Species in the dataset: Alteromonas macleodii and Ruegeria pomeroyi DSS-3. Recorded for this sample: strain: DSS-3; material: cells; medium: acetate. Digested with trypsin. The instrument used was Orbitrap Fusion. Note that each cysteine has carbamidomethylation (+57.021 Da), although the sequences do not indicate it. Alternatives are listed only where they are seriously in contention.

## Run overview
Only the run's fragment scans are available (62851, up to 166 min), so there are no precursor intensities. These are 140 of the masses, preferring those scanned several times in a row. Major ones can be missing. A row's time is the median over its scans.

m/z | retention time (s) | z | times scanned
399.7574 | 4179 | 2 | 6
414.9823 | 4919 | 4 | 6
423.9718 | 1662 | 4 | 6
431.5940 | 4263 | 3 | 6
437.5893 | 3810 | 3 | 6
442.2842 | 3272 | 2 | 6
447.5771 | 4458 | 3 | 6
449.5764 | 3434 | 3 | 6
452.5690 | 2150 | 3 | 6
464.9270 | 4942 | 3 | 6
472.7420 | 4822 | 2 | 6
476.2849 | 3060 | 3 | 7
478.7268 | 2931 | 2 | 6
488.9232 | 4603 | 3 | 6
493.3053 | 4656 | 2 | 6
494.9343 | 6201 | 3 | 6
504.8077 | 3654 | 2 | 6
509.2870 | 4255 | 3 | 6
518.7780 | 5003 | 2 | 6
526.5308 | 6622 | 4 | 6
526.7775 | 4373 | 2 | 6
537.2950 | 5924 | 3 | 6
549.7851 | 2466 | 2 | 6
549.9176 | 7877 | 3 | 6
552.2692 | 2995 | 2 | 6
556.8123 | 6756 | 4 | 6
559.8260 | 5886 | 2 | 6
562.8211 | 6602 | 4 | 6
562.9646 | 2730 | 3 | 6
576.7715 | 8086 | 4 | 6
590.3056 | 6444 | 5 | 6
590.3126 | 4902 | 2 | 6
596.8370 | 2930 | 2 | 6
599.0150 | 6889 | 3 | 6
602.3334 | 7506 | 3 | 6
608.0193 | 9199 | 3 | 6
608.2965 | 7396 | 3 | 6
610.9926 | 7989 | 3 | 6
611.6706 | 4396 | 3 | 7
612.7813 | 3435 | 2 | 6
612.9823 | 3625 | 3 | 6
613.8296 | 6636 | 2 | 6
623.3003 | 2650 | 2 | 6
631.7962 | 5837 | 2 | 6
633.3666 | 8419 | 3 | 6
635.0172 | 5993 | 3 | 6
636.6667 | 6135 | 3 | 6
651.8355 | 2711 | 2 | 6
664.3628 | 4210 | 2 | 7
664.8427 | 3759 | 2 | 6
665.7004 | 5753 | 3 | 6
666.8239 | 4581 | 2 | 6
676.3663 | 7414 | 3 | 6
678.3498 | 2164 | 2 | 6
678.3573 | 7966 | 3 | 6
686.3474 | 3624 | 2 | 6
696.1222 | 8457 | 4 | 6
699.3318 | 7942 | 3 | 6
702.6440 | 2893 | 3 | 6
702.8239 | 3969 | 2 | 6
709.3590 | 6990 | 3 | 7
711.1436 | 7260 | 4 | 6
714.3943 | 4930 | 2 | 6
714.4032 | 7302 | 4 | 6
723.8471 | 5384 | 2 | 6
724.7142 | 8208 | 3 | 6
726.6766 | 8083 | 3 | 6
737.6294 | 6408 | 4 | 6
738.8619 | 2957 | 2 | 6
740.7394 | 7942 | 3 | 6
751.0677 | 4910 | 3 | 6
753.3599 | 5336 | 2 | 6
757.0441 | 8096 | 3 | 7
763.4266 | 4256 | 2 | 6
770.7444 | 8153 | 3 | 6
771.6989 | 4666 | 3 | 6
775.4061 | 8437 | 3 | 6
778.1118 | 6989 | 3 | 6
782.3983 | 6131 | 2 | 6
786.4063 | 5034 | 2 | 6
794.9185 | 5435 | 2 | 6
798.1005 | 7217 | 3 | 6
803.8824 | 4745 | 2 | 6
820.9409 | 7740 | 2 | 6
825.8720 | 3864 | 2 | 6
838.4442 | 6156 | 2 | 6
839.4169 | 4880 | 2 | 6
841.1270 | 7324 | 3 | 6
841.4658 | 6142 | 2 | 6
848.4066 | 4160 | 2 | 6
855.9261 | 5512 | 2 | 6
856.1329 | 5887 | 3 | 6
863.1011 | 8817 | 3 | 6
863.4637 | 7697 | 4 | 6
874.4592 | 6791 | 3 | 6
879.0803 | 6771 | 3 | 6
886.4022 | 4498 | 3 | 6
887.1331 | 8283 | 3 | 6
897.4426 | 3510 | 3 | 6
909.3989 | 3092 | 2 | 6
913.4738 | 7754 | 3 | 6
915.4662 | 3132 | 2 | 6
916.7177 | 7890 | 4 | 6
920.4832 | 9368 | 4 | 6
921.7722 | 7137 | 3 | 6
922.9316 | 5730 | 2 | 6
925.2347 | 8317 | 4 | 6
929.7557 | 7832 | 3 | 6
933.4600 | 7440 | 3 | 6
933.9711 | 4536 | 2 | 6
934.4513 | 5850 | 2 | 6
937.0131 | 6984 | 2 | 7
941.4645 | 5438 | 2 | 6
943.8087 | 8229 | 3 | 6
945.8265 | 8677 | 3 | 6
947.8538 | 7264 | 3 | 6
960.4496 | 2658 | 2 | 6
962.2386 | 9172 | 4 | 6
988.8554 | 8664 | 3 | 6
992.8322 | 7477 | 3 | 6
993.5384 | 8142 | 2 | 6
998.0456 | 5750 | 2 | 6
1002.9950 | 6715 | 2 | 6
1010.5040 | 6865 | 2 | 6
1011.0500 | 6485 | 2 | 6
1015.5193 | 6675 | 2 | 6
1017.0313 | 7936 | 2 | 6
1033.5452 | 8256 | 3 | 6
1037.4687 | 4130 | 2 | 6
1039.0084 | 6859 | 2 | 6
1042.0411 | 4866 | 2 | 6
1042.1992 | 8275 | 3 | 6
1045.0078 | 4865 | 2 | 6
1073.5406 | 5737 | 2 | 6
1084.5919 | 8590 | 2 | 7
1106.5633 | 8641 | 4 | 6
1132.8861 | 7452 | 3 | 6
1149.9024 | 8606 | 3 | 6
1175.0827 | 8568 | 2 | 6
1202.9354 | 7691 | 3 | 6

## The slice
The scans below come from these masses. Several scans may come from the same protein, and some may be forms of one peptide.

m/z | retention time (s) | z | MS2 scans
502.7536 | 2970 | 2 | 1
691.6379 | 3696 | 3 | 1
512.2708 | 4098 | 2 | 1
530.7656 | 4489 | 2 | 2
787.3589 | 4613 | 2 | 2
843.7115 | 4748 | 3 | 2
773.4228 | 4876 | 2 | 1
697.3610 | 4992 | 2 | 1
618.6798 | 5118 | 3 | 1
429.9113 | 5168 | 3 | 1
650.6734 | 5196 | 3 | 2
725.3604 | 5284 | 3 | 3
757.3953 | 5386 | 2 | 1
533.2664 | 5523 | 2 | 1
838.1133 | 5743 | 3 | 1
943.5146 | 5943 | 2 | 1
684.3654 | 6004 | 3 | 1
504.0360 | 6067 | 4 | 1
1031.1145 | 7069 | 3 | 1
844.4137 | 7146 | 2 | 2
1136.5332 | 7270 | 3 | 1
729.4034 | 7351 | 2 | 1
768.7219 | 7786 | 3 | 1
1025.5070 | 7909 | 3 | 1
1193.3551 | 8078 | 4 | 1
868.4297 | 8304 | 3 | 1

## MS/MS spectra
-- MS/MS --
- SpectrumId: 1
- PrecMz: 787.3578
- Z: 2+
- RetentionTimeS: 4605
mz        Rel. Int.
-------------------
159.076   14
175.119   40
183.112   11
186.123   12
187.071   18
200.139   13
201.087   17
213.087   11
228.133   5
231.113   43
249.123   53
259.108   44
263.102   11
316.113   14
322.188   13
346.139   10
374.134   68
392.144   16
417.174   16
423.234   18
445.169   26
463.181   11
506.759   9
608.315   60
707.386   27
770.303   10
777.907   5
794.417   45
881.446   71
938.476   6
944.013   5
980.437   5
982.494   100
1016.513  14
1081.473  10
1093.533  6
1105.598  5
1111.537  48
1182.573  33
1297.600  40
ID: EFDAETSSVGQTFR - 99%
Peaks accounted for: y1+ +R = 175.119, y2+ +F = 322.188, y3+ +T = 423.234, y5+ +GQ = 608.315, y6+ +V = 707.386, y7+ +S = 794.417, y8+ +S = 881.446, y9+ +T = 982.494, y10+ +E = 1111.537, y11+ +A = 1182.573, y12+ +D = 1297.600, b3+ +EFD = 392.144, b4+ +A = 463.181, y10-H2O+ = 1093.533, b2-H2O+ = 259.108, b3-H2O+ = 374.134, b4-H2O+ = 445.169, a2+ = 249.123, internal DA-CO = 159.076, internal DA = 187.071, internal AE = 201.087, internal FD = 263.102, internal DAE = 316.113

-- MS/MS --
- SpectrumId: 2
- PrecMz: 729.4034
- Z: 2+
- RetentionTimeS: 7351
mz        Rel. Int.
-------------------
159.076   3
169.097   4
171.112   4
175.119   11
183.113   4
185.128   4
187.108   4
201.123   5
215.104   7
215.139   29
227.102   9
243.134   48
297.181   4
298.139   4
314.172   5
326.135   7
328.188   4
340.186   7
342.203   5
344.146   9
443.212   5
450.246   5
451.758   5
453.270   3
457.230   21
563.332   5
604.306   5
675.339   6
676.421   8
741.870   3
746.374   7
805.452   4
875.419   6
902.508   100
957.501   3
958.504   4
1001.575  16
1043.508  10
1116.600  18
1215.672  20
ID: IEVDVPEILFQR - 99%
Peaks accounted for: y1+ +R = 175.119, y3+ +FQ = 450.246, y4+ +L = 563.332, y6+ +EI = 805.452, y7+ +P = 902.508, y7++ = 451.758, y8+ +V = 1001.575, y9+ +D = 1116.600, y10+ +V = 1215.672, b2+ +IE = 243.134, b3+ +V = 342.203, b4+ +D = 457.230, a2+ = 215.139, internal VD-CO = 187.108, internal VD = 215.104, internal PE = 227.102, internal VDV = 314.172, internal EVD-H2O = 326.135, internal PEI = 340.186, internal EVD = 344.146, internal EVDV = 443.212, internal PEIL = 453.270

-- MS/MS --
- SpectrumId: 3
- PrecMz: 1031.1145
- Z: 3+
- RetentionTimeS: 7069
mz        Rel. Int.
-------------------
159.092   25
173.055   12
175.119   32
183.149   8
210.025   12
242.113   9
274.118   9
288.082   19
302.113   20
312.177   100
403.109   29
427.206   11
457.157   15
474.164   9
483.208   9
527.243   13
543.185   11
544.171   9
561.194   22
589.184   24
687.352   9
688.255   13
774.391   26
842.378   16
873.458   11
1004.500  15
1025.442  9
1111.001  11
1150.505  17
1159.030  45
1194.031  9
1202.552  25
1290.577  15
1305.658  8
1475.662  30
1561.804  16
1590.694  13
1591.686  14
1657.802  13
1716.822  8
ID: DGDDWVSPGIGSDTVDGGAGNDMVSFIDHR - 99%
Peaks accounted for: y1+ +R = 175.119, y2+ +H = 312.177, y3+ +D = 427.206, y5+ +FI = 687.352, y6+ +S = 774.391, y7+ +V = 873.458, y8+ +M = 1004.500, y11+ +GND = 1290.577, y14+ +GGA = 1475.662, y15+ +D = 1590.694, y20++ = 1025.442, y23++ +PGI = 1159.030, y24++ +S = 1202.552, b2+ +DG = 173.055, b3+ +D = 288.082, b4+ +D = 403.109, b5+ +W = 589.184, b6+ +V = 688.255, y23-NH3++ = 1150.505, y24-NH3++ = 1194.031, a5+ = 561.194, internal SPG = 242.113, internal DW-CO = 274.118, internal DW = 302.113, internal GDDW = 474.164, internal PGIGSD = 527.243, immonium W = 159.092, y15+ isotope = 1591.686

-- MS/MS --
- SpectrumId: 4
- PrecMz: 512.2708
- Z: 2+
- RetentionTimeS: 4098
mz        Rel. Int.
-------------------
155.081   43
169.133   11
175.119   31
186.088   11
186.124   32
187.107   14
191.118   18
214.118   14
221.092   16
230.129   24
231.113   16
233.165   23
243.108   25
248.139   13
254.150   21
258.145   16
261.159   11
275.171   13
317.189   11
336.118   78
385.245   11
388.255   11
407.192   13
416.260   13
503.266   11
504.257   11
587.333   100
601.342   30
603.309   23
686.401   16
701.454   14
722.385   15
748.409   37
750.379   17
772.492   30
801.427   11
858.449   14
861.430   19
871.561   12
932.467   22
ID: QFFGQVAAR - 99%
Peaks accounted for: y1+ +R = 175.119, y3+ +AA = 317.189, y4+ +V = 416.260, y6+ +GQ = 601.342, y7+ +F = 748.409, a2+ = 248.139, prec-H2O++ = 503.266
Likely interfering peptide: YGDVPIMAR, charge 2, m/z 511.26; its peaks: b2+ = 221.092, b3+ = 336.118, y5+ = 587.333, y6+ = 686.401, y7+ = 801.427, y8+ = 858.449

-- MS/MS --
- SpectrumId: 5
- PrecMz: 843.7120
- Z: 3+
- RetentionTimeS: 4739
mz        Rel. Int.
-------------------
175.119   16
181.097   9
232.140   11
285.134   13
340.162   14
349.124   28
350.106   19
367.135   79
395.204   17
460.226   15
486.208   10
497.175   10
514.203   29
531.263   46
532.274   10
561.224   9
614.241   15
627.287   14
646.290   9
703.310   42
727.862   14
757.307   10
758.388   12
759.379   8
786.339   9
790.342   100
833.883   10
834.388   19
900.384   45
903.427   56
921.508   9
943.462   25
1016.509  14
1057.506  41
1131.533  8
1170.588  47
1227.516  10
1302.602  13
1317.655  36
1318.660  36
ID: TTHPSDFNPTEGNDLLSGDAGNNR - 99%
Peaks accounted for: y1+ +R = 175.119, y4+ +GNN = 460.226, y5+ +A = 531.263, y6+ +D = 646.290, y7+ +G = 703.310, y8+ +S = 790.342, y9+ +L = 903.427, y10+ +L = 1016.509, y11+ +D = 1131.533, y13+ +GN = 1302.602, b3+ +TTH = 340.162, b7+ = 786.339, b8+ +N = 900.384, b11+ +PTE = 1227.516, b14++ +GND = 757.307, internal PTEGND = 614.241
Likely interfering peptide: DNHFLNGQYTVYGR, charge 2, m/z 842.39; its peaks: y2+ = 232.140, b3+ = 367.135, y3+ = 395.204, b4+ = 514.203, b5+ = 627.287, y8+ = 943.462, y9+ = 1057.506, y10+ = 1170.588, y11+ = 1317.655

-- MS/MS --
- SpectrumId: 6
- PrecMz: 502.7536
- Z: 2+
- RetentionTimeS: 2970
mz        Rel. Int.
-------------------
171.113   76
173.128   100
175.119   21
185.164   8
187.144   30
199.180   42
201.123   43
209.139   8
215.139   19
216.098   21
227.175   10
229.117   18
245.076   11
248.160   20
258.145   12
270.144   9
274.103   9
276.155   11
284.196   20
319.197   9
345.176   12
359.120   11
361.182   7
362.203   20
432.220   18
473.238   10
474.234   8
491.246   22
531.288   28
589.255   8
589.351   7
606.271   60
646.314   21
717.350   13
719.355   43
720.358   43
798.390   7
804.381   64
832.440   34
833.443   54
ID: SLSADVAGER - 99%
Peaks accounted for: y1+ +R = 175.119, y3+ +GE = 361.182, y4+ +A = 432.220, y5+ +V = 531.288, y6+ +D = 646.314, y7+ +A = 717.350, y8+ +S = 804.381, b2+ +SL = 201.123, b3-H2O+ = 270.144, a2+ = 173.128, internal SAD = 274.103
Likely interfering peptide: AVLIDENTK, charge 2, m/z 501.77; its peaks: b2+ = 171.113, y2+ = 248.160, b3+ = 284.196, y3+ = 362.203, y4+ = 491.246, y5+ = 606.271, y6+ = 719.355, y7+ = 832.440

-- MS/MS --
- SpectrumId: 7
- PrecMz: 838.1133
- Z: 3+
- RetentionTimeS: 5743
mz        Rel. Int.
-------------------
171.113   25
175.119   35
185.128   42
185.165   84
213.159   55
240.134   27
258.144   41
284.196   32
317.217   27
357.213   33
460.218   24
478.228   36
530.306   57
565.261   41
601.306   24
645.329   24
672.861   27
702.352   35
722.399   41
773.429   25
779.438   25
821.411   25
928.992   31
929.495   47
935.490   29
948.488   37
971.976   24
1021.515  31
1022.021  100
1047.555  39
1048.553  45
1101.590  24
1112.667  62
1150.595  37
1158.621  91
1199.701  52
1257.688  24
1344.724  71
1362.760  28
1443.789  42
ID: VLSGLGEGNEIVSVGGASLKDGQAVR - 99%
Peaks accounted for: y1+ +R = 175.119, y5+ = 530.306, y6+ +D = 645.329, y7+ +K = 773.429, y11+ = 1101.590, y12+ +G = 1158.621, y13+ +V = 1257.688, y14+ +S = 1344.724, y14++ = 672.861, y15+ +V = 1443.789, y15++ = 722.399, y19++ = 928.992, y21++ +GE = 1022.021, y24++ +SGL = 1150.595, b2+ +VL = 213.159, b4+ +SG = 357.213, a2+ = 185.165, internal GL = 171.113, internal LSG-H2O = 240.134, internal LSG = 258.144, y19++ isotope = 929.495
Likely interfering peptide: GEKYSPSQISAVILGK, charge 2, m/z 838.97; its peaks: y3+ = 317.217, b4+ = 478.228, b5+ = 565.261, y11+ = 1112.667, y12+ = 1199.701, y13+ = 1362.760

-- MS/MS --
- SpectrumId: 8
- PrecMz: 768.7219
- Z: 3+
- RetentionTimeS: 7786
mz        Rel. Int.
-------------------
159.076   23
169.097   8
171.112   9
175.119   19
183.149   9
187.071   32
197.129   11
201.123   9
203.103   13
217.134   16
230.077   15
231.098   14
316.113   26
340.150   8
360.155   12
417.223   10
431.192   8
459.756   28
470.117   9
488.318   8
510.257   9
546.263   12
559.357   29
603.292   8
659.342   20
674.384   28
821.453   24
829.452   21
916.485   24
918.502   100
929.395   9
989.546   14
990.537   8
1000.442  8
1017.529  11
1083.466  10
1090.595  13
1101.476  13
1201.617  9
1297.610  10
ID: DAEYALEHATLTAPFDALISR - 99%
Peaks accounted for: y1+ +R = 175.119, y4+ +LIS = 488.318, y5+ +A = 559.357, y6+ +D = 674.384, y7+ +F = 821.453, y8+ +P = 918.502, y8++ = 459.756, y9+ +A = 989.546, y10+ +T = 1090.595, b2+ +DA = 187.071, b3+ +E = 316.113, b8+ = 929.395, b9+ +A = 1000.442, b10+ +T = 1101.476, b10-H2O+ = 1083.466, b12-H2O+ = 1297.610, a2+ = 159.076, internal AP = 169.097, internal IS = 201.123, internal PFD = 360.155, internal APFD = 431.192

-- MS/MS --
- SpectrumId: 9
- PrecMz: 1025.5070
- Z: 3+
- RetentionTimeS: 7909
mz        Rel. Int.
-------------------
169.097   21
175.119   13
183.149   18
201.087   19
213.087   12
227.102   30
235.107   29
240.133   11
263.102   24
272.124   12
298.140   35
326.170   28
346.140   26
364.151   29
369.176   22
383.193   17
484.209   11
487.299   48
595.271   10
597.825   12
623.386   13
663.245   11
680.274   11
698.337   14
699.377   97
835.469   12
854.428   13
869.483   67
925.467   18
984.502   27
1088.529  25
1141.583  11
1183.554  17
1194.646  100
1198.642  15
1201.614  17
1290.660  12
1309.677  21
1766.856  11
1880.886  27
ID: DFTMNALYARPDGTVLDPLDGLPDLQAR - 90%
Peaks accounted for: y1+ +R = 175.119, y4+ +LQA = 487.299, y6+ +PD = 699.377, y8+ +GL = 869.483, y9+ +D = 984.502, y11+ +PL = 1194.646, y11++ = 597.825, y12+ +D = 1309.677, y21++ = 1141.583, y24++ +NAL = 1290.660, b2+ +DF = 263.102, b3+ +T = 364.151, b6+ +MNA = 680.274, b10+ = 1183.554, b17+ = 1880.886, b3-H2O+ = 346.140, b6-NH3+ = 663.245, a2+ = 235.107, internal PD = 213.087, internal LDP = 326.170, internal PLDG = 383.193

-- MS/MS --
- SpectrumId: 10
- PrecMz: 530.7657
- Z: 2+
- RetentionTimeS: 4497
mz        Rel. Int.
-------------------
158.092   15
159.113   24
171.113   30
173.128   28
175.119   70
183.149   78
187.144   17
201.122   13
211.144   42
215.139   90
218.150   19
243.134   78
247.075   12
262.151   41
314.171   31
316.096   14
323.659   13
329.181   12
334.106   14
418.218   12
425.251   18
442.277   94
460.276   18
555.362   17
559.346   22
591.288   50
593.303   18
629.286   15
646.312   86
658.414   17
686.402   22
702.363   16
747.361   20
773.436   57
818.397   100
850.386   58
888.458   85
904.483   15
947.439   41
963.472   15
ID: IEATPMGWR - 99%
Peaks accounted for: y1+ +R = 175.119, y3+ +GW = 418.218, y5+ +PM = 646.312, y5++ = 323.659, y6+ +T = 747.361, y7+ +A = 818.397, y8+ +E = 947.439, b2+ +IE = 243.134, b3+ +A = 314.171, y1-NH3+ = 158.092, y5-NH3+ = 629.286, a2+ = 215.139

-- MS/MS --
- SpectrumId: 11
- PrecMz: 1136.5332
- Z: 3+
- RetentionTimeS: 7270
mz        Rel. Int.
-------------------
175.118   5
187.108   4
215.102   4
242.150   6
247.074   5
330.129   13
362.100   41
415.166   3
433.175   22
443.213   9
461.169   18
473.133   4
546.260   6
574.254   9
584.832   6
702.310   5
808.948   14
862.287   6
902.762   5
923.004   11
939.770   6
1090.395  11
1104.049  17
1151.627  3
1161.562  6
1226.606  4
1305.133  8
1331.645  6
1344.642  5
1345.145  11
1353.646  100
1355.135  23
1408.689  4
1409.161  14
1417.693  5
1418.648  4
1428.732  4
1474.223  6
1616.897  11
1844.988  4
ID: MDDVLQPGTEDCSDLDLSFTPATNLMPIRR - 90%
Peaks accounted for: y1+ +R = 175.118, y10++ = 584.832, y14+ = 1616.897, y14++ = 808.948, y16+ +LD = 1844.988, y16++ = 923.004, y19++ +CSD = 1104.049, y20++ +D = 1161.562, y24++ = 1353.646, y26++ +LQ = 1474.223, b2+ +MD = 247.074, b3+ +D = 362.100, b4+ +V = 461.169, b5+ +L = 574.254, b6+ +Q = 702.310, y10-NH3+ = 1151.627, y24-H2O++ = 1344.642, y25-NH3++ = 1409.161, a4+ = 433.175, a5+ = 546.260, internal DV-CO = 187.108, internal DV = 215.102, internal LQ = 242.150, internal DDV = 330.129, internal DDVL = 443.213, y24-H2O++ isotope = 1345.145

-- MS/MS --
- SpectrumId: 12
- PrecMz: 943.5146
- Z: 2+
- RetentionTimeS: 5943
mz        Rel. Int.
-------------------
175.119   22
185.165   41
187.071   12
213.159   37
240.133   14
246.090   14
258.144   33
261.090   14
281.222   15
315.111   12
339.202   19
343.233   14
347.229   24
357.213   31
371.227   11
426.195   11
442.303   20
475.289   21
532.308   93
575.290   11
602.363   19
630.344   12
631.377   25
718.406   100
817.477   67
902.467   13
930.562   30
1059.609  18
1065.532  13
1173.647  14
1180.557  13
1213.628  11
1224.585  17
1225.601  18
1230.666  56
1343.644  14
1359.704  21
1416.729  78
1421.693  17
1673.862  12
Compared with scan 7, the neutral mass is about 626.30 Da lighter. The peaks in common include that scan's b2+ and b4+. Moved by the same mass: scan 7's y11+ to 475.289 (y5+ here), y12+ to 532.308 (y6+ here), y13+ to 631.377 (y7+ here), y14+ to 718.406 (y8+ here), y15+ to 817.477 (y9+ here).
ID: VLSGLGEGNEIVSVGGASLK - 99%
Peaks accounted for: y3+ +SLK = 347.229, y5+ +GA = 475.289, y6+ +G = 532.308, y7+ +V = 631.377, y8+ +S = 718.406, y9+ +V = 817.477, y10+ +I = 930.562, y11+ +E = 1059.609, y12+ +N = 1173.647, y13+ +G = 1230.666, y14+ +E = 1359.704, y15+ +G = 1416.729, y18+ +SGL = 1673.862, b2+ +VL = 213.159, b4+ +SG = 357.213, b4-H2O+ = 339.202, a2+ = 185.165, internal GE = 187.071, internal LSG-H2O = 240.133, internal LSG = 258.144, internal LSGL = 371.227

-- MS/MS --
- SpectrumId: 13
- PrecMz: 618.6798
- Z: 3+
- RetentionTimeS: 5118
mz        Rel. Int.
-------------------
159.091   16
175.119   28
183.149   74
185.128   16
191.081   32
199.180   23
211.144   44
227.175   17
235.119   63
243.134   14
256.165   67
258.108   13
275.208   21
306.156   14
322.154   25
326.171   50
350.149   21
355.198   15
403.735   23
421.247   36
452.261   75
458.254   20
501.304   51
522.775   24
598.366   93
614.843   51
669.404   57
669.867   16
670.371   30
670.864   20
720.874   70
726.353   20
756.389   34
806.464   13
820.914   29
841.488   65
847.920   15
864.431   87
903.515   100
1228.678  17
ID: AALLEQPLDPHAPAAIAR - 90%
Peaks accounted for: y1+ +R = 175.119, y6+ = 598.366, y7+ +A = 669.404, y8+ +H = 806.464, y8++ = 403.735, y9+ +P = 903.515, y9++ = 452.261, y12+ +PLD = 1228.678, y12++ = 614.843, b3+ +AAL = 256.165, y13-H2O++ = 669.867, internal PHA = 306.156, internal PLD = 326.171

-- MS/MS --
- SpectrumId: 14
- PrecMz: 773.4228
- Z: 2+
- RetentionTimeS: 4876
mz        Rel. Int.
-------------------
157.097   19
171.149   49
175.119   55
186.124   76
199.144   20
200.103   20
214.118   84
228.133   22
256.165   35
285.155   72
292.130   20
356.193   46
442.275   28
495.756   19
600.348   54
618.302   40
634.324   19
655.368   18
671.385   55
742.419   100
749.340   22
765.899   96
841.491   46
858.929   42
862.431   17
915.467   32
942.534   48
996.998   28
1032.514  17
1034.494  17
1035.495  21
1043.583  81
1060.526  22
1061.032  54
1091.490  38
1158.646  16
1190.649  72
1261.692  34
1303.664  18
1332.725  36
ID: NVAAFTTVAAGTPVAR - 99%
Peaks accounted for: y1+ +R = 175.119, y4+ +PVA = 442.275, y6+ +GT = 600.348, y7+ +A = 671.385, y8+ +A = 742.419, y9+ +V = 841.491, y10+ +T = 942.534, y11+ +T = 1043.583, y12+ +F = 1190.649, y13+ +A = 1261.692, y14+ +A = 1332.725, b2+ +NV = 214.118, b3+ +A = 285.155, b4+ +A = 356.193, a2+ = 186.124, internal AAG = 200.103
Likely interfering peptide: GVAQVNDIMPMSQR, charge 2, m/z 773.38; its peaks: b2+ = 157.097, b3+ = 228.133, y5+ = 618.302, y6+ = 749.340, y7+ = 862.431, y9+ = 1091.490

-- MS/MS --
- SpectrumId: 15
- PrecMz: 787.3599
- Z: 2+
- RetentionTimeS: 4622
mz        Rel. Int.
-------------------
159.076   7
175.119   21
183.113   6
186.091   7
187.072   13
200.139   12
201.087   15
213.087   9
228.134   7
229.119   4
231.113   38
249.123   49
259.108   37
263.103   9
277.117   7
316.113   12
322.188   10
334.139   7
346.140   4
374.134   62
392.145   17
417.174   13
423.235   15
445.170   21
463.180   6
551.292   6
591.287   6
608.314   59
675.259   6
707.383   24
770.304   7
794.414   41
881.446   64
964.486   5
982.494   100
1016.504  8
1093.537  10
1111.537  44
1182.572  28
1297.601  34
Same precursor as scan 1 and at about the same time. The peaks in common include that scan's y5+, y6+, y7+, y8+, y9+, y10+, y11+ and y12+.
ID: EFDAETSSVGQTFR - 99%
Peaks accounted for: y1+ +R = 175.119, y2+ +F = 322.188, y3+ +T = 423.235, y4+ +Q = 551.292, y5+ +G = 608.314, y6+ +V = 707.383, y7+ +S = 794.414, y8+ +S = 881.446, y9+ +T = 982.494, y10+ +E = 1111.537, y11+ +A = 1182.572, y12+ +D = 1297.601, b2+ +EF = 277.117, b3+ +D = 392.145, b4+ +A = 463.180, y5-NH3+ = 591.287, y9-H2O+ = 964.486, b2-H2O+ = 259.108, b3-H2O+ = 374.134, b4-H2O+ = 445.170, b6-H2O+ = 675.259, a2+ = 249.123, internal DA-CO = 159.076, internal DA = 187.072, internal AE = 201.087, internal FD = 263.103, internal DAE = 316.113, internal FDA = 334.139

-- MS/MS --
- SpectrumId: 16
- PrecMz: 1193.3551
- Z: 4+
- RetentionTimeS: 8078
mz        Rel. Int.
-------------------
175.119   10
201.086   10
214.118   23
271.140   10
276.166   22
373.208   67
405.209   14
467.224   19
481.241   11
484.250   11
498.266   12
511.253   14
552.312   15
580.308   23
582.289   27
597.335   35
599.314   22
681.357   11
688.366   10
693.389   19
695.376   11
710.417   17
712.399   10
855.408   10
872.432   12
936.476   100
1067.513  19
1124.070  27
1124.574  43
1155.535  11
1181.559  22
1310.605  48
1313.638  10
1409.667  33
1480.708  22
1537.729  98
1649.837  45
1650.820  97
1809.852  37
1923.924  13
ID: no confident match

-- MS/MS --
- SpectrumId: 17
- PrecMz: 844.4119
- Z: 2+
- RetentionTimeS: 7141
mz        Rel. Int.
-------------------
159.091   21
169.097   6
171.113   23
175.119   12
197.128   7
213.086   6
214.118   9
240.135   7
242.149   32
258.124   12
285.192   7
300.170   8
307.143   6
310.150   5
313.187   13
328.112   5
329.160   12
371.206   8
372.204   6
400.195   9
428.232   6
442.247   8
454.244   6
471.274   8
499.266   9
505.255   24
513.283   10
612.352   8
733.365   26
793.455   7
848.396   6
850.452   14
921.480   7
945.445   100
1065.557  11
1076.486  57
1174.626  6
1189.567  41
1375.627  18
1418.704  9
ID: VAAAWLMPDLDCVAR - 90%
Peaks accounted for: y1+ +R = 175.119, y4+ +CVA = 505.255, y6+ +LD = 733.365, y7+ +D = 848.396, y8+ +P = 945.445, y9+ +M = 1076.486, y10+ +L = 1189.567, b2+ +VA = 171.113, b3+ +A = 242.149, b4+ +A = 313.187, b5+ +W = 499.266, b6+ +L = 612.352, a4+ = 285.192, a5+ = 471.274, internal PD = 213.086, internal AAA = 214.118, internal AW = 258.124, internal WL = 300.170, internal AAW = 329.160, internal AWL = 371.206, internal AAAW = 400.195, internal AAWL = 442.247, immonium W = 159.091

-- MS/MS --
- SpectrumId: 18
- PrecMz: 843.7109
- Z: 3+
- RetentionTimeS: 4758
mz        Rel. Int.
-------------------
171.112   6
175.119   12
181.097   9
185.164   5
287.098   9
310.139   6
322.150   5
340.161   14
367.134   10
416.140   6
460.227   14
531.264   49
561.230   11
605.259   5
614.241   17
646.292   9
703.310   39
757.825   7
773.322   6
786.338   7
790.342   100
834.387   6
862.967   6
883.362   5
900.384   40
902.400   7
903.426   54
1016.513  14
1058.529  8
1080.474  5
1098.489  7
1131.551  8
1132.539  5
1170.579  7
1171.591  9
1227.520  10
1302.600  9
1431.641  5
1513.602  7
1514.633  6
The same precursor as scan 5 and at about the same time. The peaks in common include that scan's y4+, y5+, y6+, y7+, y8+, y9+, y10+ and y13+.
ID: TTHPSDFNPTEGNDLLSGDAGNNR - 99%
Peaks accounted for: y1+ +R = 175.119, y4+ +GNN = 460.227, y5+ +A = 531.264, y6+ +D = 646.292, y7+ +G = 703.310, y8+ +S = 790.342, y9+ +L = 903.426, y10+ +L = 1016.513, y13+ +GND = 1302.600, y14+ +E = 1431.641, b3+ +TTH = 340.161, b7+ = 786.338, b8+ +N = 900.384, b10+ +PT = 1098.489, b11+ +E = 1227.520, b14+ +GND = 1513.602, y8-NH3+ = 773.322, b3-H2O+ = 322.150, b8-NH3+ = 883.362, b10-H2O+ = 1080.474, b11-H2O++ = 605.259, internal GND = 287.098, internal EGND = 416.140, internal PSDFN = 561.230, internal PTEGND = 614.241

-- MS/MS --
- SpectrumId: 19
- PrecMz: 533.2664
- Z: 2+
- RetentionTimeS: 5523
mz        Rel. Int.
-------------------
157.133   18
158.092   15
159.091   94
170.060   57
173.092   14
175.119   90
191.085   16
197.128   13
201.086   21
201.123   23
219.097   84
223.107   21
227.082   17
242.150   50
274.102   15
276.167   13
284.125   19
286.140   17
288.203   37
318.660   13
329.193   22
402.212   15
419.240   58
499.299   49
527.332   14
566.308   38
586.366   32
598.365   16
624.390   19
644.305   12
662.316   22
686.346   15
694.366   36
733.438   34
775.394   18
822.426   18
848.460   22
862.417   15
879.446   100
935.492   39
ID: WGQQFPFR - 99%
Peaks accounted for: y1+ +R = 175.119, y3+ +PF = 419.240, y4+ +F = 566.308, y5+ +Q = 694.366, y6+ +Q = 822.426, y7+ +G = 879.446, y1-NH3+ = 158.092, y3-NH3+ = 402.212, y7-NH3+ = 862.417, immonium W = 159.091

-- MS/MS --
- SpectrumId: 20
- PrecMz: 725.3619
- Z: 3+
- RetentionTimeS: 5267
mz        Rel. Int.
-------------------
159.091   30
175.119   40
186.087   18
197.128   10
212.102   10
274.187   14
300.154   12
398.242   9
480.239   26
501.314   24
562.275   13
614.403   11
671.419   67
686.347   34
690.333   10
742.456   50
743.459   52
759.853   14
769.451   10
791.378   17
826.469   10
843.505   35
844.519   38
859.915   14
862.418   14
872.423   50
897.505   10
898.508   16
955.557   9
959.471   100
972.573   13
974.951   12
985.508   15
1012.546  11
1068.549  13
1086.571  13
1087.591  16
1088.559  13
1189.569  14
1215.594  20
ID: TRIDEAWLTEPATQQVCR - 99%
Peaks accounted for: y1+ +R = 175.119, y4+ +QVC = 562.275, y5+ +Q = 690.333, y6+ +T = 791.378, y7+ +A = 862.418, y8+ +P = 959.471, y8++ = 480.239, y10+ +TE = 1189.569, b6+ = 686.347, b7+ +W = 872.423, b8+ +L = 985.508, b10+ +TE = 1215.594, b9-H2O+ = 1068.549, immonium W = 159.091

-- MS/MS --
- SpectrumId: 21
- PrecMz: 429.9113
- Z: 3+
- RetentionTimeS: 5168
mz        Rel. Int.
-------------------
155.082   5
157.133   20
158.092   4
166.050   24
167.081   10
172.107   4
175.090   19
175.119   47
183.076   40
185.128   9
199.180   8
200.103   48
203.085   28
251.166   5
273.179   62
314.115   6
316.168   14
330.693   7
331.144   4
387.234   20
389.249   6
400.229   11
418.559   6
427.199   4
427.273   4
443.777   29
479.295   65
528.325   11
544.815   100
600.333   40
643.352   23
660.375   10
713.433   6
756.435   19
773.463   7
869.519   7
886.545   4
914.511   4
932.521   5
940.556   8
ID: AQMALLDTLRR - 99%
Peaks accounted for: y1+ +R = 175.119, y4++ +TLR = 273.179, y5+ +D = 660.375, y5++ = 330.693, y6+ +L = 773.463, y6++ = 387.234, y7+ +L = 886.545, y7++ = 443.777, y8++ +A = 479.295, y9++ +M = 544.815, b2+ +AQ = 200.103, b3+ +M = 331.144, y1-NH3+ = 158.092, y3-NH3+ = 427.273, y4-NH3+ = 528.325, y5-NH3+ = 643.352, y6-NH3+ = 756.435, y7-NH3+ = 869.519, y8-NH3+ = 940.556, y10-NH3++ = 600.333, b2-NH3+ = 183.076, b3-NH3+ = 314.115, a2+ = 172.107, internal AL-CO = 157.133, internal MA-CO = 175.090, internal AL = 185.128, internal MA = 203.085, internal MAL = 316.168

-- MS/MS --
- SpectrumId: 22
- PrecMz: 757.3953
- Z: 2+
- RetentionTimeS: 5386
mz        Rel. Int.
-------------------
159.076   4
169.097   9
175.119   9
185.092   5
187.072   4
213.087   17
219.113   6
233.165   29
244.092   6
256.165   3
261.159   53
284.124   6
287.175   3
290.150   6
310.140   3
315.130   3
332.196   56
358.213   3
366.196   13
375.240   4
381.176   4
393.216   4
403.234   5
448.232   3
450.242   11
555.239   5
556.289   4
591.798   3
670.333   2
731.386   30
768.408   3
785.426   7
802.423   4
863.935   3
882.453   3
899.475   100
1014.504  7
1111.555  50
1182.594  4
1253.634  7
ID: LFAAPDPAPSVAAMR - 99%
Peaks accounted for: y1+ +R = 175.119, y4+ +AAM = 448.232, y7+ +PSV = 731.386, y7++ = 366.196, y8+ +A = 802.423, y9+ +P = 899.475, y9++ = 450.242, y10+ +D = 1014.504, y11+ +P = 1111.555, y12+ +A = 1182.594, y12++ = 591.798, y13+ +A = 1253.634, b2+ +LF = 261.159, b3+ +A = 332.196, b4+ +A = 403.234, y9-NH3+ = 882.453, a2+ = 233.165, a4+ = 375.240, internal AP = 169.097, internal PS = 185.092, internal PD = 213.087, internal FA = 219.113, internal APD = 284.124, internal FAA = 290.150, internal PDP = 310.140, internal APDP = 381.176

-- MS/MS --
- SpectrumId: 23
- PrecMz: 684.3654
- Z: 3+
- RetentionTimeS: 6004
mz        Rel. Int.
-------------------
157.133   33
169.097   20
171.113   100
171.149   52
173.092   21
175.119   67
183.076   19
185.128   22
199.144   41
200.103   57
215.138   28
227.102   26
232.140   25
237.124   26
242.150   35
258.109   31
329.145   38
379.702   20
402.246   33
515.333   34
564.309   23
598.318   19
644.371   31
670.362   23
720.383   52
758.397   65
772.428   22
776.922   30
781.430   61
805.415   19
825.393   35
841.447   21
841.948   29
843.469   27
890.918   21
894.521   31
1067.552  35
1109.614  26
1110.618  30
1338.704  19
ID: AVAQELTTQNTLHELGLGR - 99%
Peaks accounted for: y1+ +R = 175.119, y2+ +G = 232.140, y4+ +GL = 402.246, y5+ +L = 515.333, y6+ +E = 644.371, y7+ +H = 781.430, y8+ +L = 894.521, y10+ +NT = 1109.614, y12+ +TQ = 1338.704, y13++ +T = 720.383, y14++ +L = 776.922, y15++ +E = 841.447, b2+ +AV = 171.113, b3+ +A = 242.150, internal AQ = 200.103, internal LT = 215.138, internal QE = 258.109, internal AQE = 329.145, y15++ isotope = 841.948, y10+ isotope = 1110.618

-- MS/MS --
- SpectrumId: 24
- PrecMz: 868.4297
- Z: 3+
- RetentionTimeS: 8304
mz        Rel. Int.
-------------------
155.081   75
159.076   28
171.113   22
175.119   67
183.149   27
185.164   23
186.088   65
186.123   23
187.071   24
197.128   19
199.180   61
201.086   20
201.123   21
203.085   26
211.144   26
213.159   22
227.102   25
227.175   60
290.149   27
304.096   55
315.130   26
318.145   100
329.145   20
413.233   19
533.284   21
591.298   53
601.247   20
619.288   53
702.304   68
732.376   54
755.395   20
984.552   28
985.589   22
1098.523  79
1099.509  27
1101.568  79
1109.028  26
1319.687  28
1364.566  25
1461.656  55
ID: unassigned

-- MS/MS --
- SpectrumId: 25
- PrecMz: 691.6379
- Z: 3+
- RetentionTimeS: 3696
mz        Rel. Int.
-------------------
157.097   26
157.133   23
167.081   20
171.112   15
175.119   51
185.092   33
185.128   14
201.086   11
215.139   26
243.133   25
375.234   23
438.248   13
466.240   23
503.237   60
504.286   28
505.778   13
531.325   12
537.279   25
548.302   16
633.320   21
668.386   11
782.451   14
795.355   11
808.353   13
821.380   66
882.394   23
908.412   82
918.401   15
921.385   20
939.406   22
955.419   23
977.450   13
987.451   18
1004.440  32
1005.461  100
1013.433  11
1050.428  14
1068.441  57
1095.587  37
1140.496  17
ID: no reliable match

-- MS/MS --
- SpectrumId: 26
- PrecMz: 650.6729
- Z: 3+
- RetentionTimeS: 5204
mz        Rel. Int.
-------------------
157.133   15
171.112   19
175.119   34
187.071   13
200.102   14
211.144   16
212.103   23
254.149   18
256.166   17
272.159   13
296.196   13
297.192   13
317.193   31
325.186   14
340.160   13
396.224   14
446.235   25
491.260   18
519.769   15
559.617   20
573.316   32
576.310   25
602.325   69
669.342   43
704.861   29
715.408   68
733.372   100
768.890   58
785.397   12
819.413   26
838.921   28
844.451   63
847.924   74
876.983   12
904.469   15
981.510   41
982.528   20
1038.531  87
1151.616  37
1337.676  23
ID: AALGTAGAGELGHELGVEAAR - 99%
Peaks accounted for: y1+ +R = 175.119, y3+ +AA = 317.193, y4+ +E = 446.235, y6+ +GV = 602.325, y7+ +L = 715.408, y8+ +E = 844.451, y9+ +H = 981.510, y9++ = 491.260, y10+ +G = 1038.531, y10++ = 519.769, y11+ +L = 1151.616, y11++ = 576.310, y13+ +GE = 1337.676, y13++ = 669.342, y14++ +A = 704.861, y15++ +G = 733.372, y16++ +A = 768.890, y17++ +T = 819.413, y18++ +G = 847.924, y19++ +L = 904.469, b3+ +AAL = 256.166, y18-H2O++ = 838.921, b5-H2O+ = 396.224, internal LG = 171.112, internal GE = 187.071, internal AGA = 200.102, internal LGT-H2O = 254.149, internal LGT = 272.159

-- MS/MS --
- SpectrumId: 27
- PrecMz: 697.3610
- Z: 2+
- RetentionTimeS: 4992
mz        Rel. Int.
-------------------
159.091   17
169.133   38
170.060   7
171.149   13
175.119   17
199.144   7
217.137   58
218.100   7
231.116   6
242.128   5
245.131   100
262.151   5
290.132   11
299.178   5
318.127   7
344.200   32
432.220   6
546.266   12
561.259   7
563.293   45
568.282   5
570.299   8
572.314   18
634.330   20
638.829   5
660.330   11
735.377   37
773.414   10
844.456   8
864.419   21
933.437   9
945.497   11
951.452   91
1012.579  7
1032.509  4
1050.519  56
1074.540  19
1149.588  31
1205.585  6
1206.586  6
ID: LMVVSETAPGFSR - 99%
Peaks accounted for: y1+ +R = 175.119, y2+ +S = 262.151, y5+ +PGF = 563.293, y6+ +A = 634.330, y7+ +T = 735.377, y8+ +E = 864.419, y9+ +S = 951.452, y10+ +V = 1050.519, y11+ +V = 1149.588, b2+ +LM = 245.131, b3+ +V = 344.200, y5-NH3+ = 546.266, y9-H2O+ = 933.437, y10-H2O+ = 1032.509, a2+ = 217.137, internal VV-CO = 171.149, internal VV = 199.144, internal MV = 231.116
Likely interfering peptide: WMETALVEQER, charge 2, m/z 696.33; its peaks: b2+ = 318.127, y3+ = 432.220, y4+ = 561.259, y5+ = 660.330, y6+ = 773.414, y7+ = 844.456, y8+ = 945.497, y9+ = 1074.540, y10+ = 1205.585

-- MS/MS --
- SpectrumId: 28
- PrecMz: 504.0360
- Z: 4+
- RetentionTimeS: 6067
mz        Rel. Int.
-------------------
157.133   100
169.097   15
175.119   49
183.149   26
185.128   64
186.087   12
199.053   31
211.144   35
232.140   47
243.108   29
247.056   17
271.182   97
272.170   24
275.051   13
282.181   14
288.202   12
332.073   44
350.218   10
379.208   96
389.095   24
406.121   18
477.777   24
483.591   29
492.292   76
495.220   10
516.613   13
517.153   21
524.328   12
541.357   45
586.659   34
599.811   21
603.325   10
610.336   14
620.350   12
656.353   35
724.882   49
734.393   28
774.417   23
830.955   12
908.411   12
ID: ALAPLVHLEDGLGADPIRR - 99%
Peaks accounted for: y1+ +R = 175.119, y4+ +PIR = 541.357, y4++ = 271.182, y9++ = 477.777, y11++ +ED = 599.811, y12++ +L = 656.353, y13++ +H = 724.882, y13+++ = 483.591, y14++ +V = 774.417, y14+++ = 516.613, y15++ +L = 830.955, y16+++ +P = 586.659, y17+++ +A = 610.336, b2+ +AL = 185.128, y4-NH3+ = 524.328, a2+ = 157.133, internal AP = 169.097, internal PL-CO = 183.149, internal PL = 211.144, internal LAP = 282.181, internal LVH = 350.218, internal HLED = 495.220

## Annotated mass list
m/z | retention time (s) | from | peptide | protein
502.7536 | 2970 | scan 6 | SLSADVAGER | Glycolipid-binding domain-containing protein (Q5LWT3)
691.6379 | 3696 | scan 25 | unlabelled | -
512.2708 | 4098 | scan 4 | QFFGQVAAR | Efflux transporter, RND family, MFP subunit (Q5LUY2)
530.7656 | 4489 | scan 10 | IEATPMGWR | Glycolipid-binding domain-containing protein (Q5LWT3)
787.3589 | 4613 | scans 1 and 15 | EFDAETSSVGQTFR | Efflux transporter, RND family, MFP subunit (Q5LUY2)
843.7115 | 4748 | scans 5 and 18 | TTHPSDFNPTEGNDLLSGDAGNNR | Type I secretion target repeat protein (Q5LXE6)
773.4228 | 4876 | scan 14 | NVAAFTTVAAGTPVAR | Efflux transporter, RND family, MFP subunit (Q5LUY2)
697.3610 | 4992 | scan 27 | LMVVSETAPGFSR | Efflux transporter, RND family, MFP subunit (Q5LUY2)
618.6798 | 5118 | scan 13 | AALLEQPLDPHAPAAIAR | PolyA polymerase family protein (Q5LWH5)
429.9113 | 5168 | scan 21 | AQMALLDTLRR | PolyA polymerase family protein (Q5LWH5)
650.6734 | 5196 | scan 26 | AALGTAGAGELGHELGVEAAR | PolyA polymerase family protein (Q5LWH5)
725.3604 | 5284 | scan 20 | TRIDEAWLTEPATQQVCR | PolyA polymerase family protein (Q5LWH5)
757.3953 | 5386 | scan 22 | LFAAPDPAPSVAAMR | PolyA polymerase family protein (Q5LWH5)
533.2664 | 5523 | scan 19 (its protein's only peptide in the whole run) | WGQQFPFR | Methyltransferase type 11 domain-containing protein (Q5LRA9) (rests on one peptide)
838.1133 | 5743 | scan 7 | VLSGLGEGNEIVSVGGASLKDGQAVR | Efflux transporter, RND family, MFP subunit (Q5LUY2)
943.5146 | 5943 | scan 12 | VLSGLGEGNEIVSVGGASLK | Efflux transporter, RND family, MFP subunit (Q5LUY2)
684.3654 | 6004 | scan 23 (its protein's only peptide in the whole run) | AVAQELTTQNTLHELGLGR | Aminomethyl transferase family protein (Q5LW00) (rests on one peptide)
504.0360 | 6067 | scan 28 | ALAPLVHLEDGLGADPIRR | PolyA polymerase family protein (Q5LWH5)
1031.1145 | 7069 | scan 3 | DGDDWVSPGIGSDTVDGGAGNDMVSFIDHR | Type I secretion target repeat protein (Q5LXE6)
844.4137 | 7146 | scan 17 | VAAAWLMPDLDCVAR | Glycolipid-binding domain-containing protein (Q5LWT3)
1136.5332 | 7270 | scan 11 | MDDVLQPGTEDCSDLDLSFTPATNLMPIRR | Glycolipid-binding domain-containing protein (Q5LWT3)
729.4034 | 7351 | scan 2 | IEVDVPEILFQR | Efflux transporter, RND family, MFP subunit (Q5LUY2)
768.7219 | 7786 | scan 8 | DAEYALEHATLTAPFDALISR | Efflux transporter, RND family, MFP subunit (Q5LUY2)
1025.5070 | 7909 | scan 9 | DFTMNALYARPDGTVLDPLDGLPDLQAR | PolyA polymerase family protein (Q5LWH5)
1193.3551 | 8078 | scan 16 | unlabelled | -
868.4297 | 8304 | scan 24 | unlabelled | -

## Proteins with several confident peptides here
- Scans 1, 2, 4, 7, 8, 12, 14, 15 and 27: 8 peptides of Efflux transporter, RND family, MFP subunit (SPO0920, Q5LUY2). These scans cover residues 17-38, 126-146, 148-163, 172-183, 209-222 and 301-326 of its 333 residues.
- Scans 3, 5 and 18: 2 peptides of Type I secretion target repeat protein (SPO0362, Q5LXE6). These scans cover residues 375-398 and 403-432 of its 719 residues.
- Scans 6, 10, 11 and 17: 4 peptides of Glycolipid-binding domain-containing protein (SPO0134, Q5LWT3). These scans cover residues 61-70, 79-117 and 128-142 of its 188 residues.
- Scans 9, 13, 20, 21, 22, 26 and 28: 7 peptides of PolyA polymerase family protein (SPO0026, Q5LWH5). These scans cover residues 2-19, 120-147, 213-227, 243-261, 279-310 and 317-334 of its 384 residues.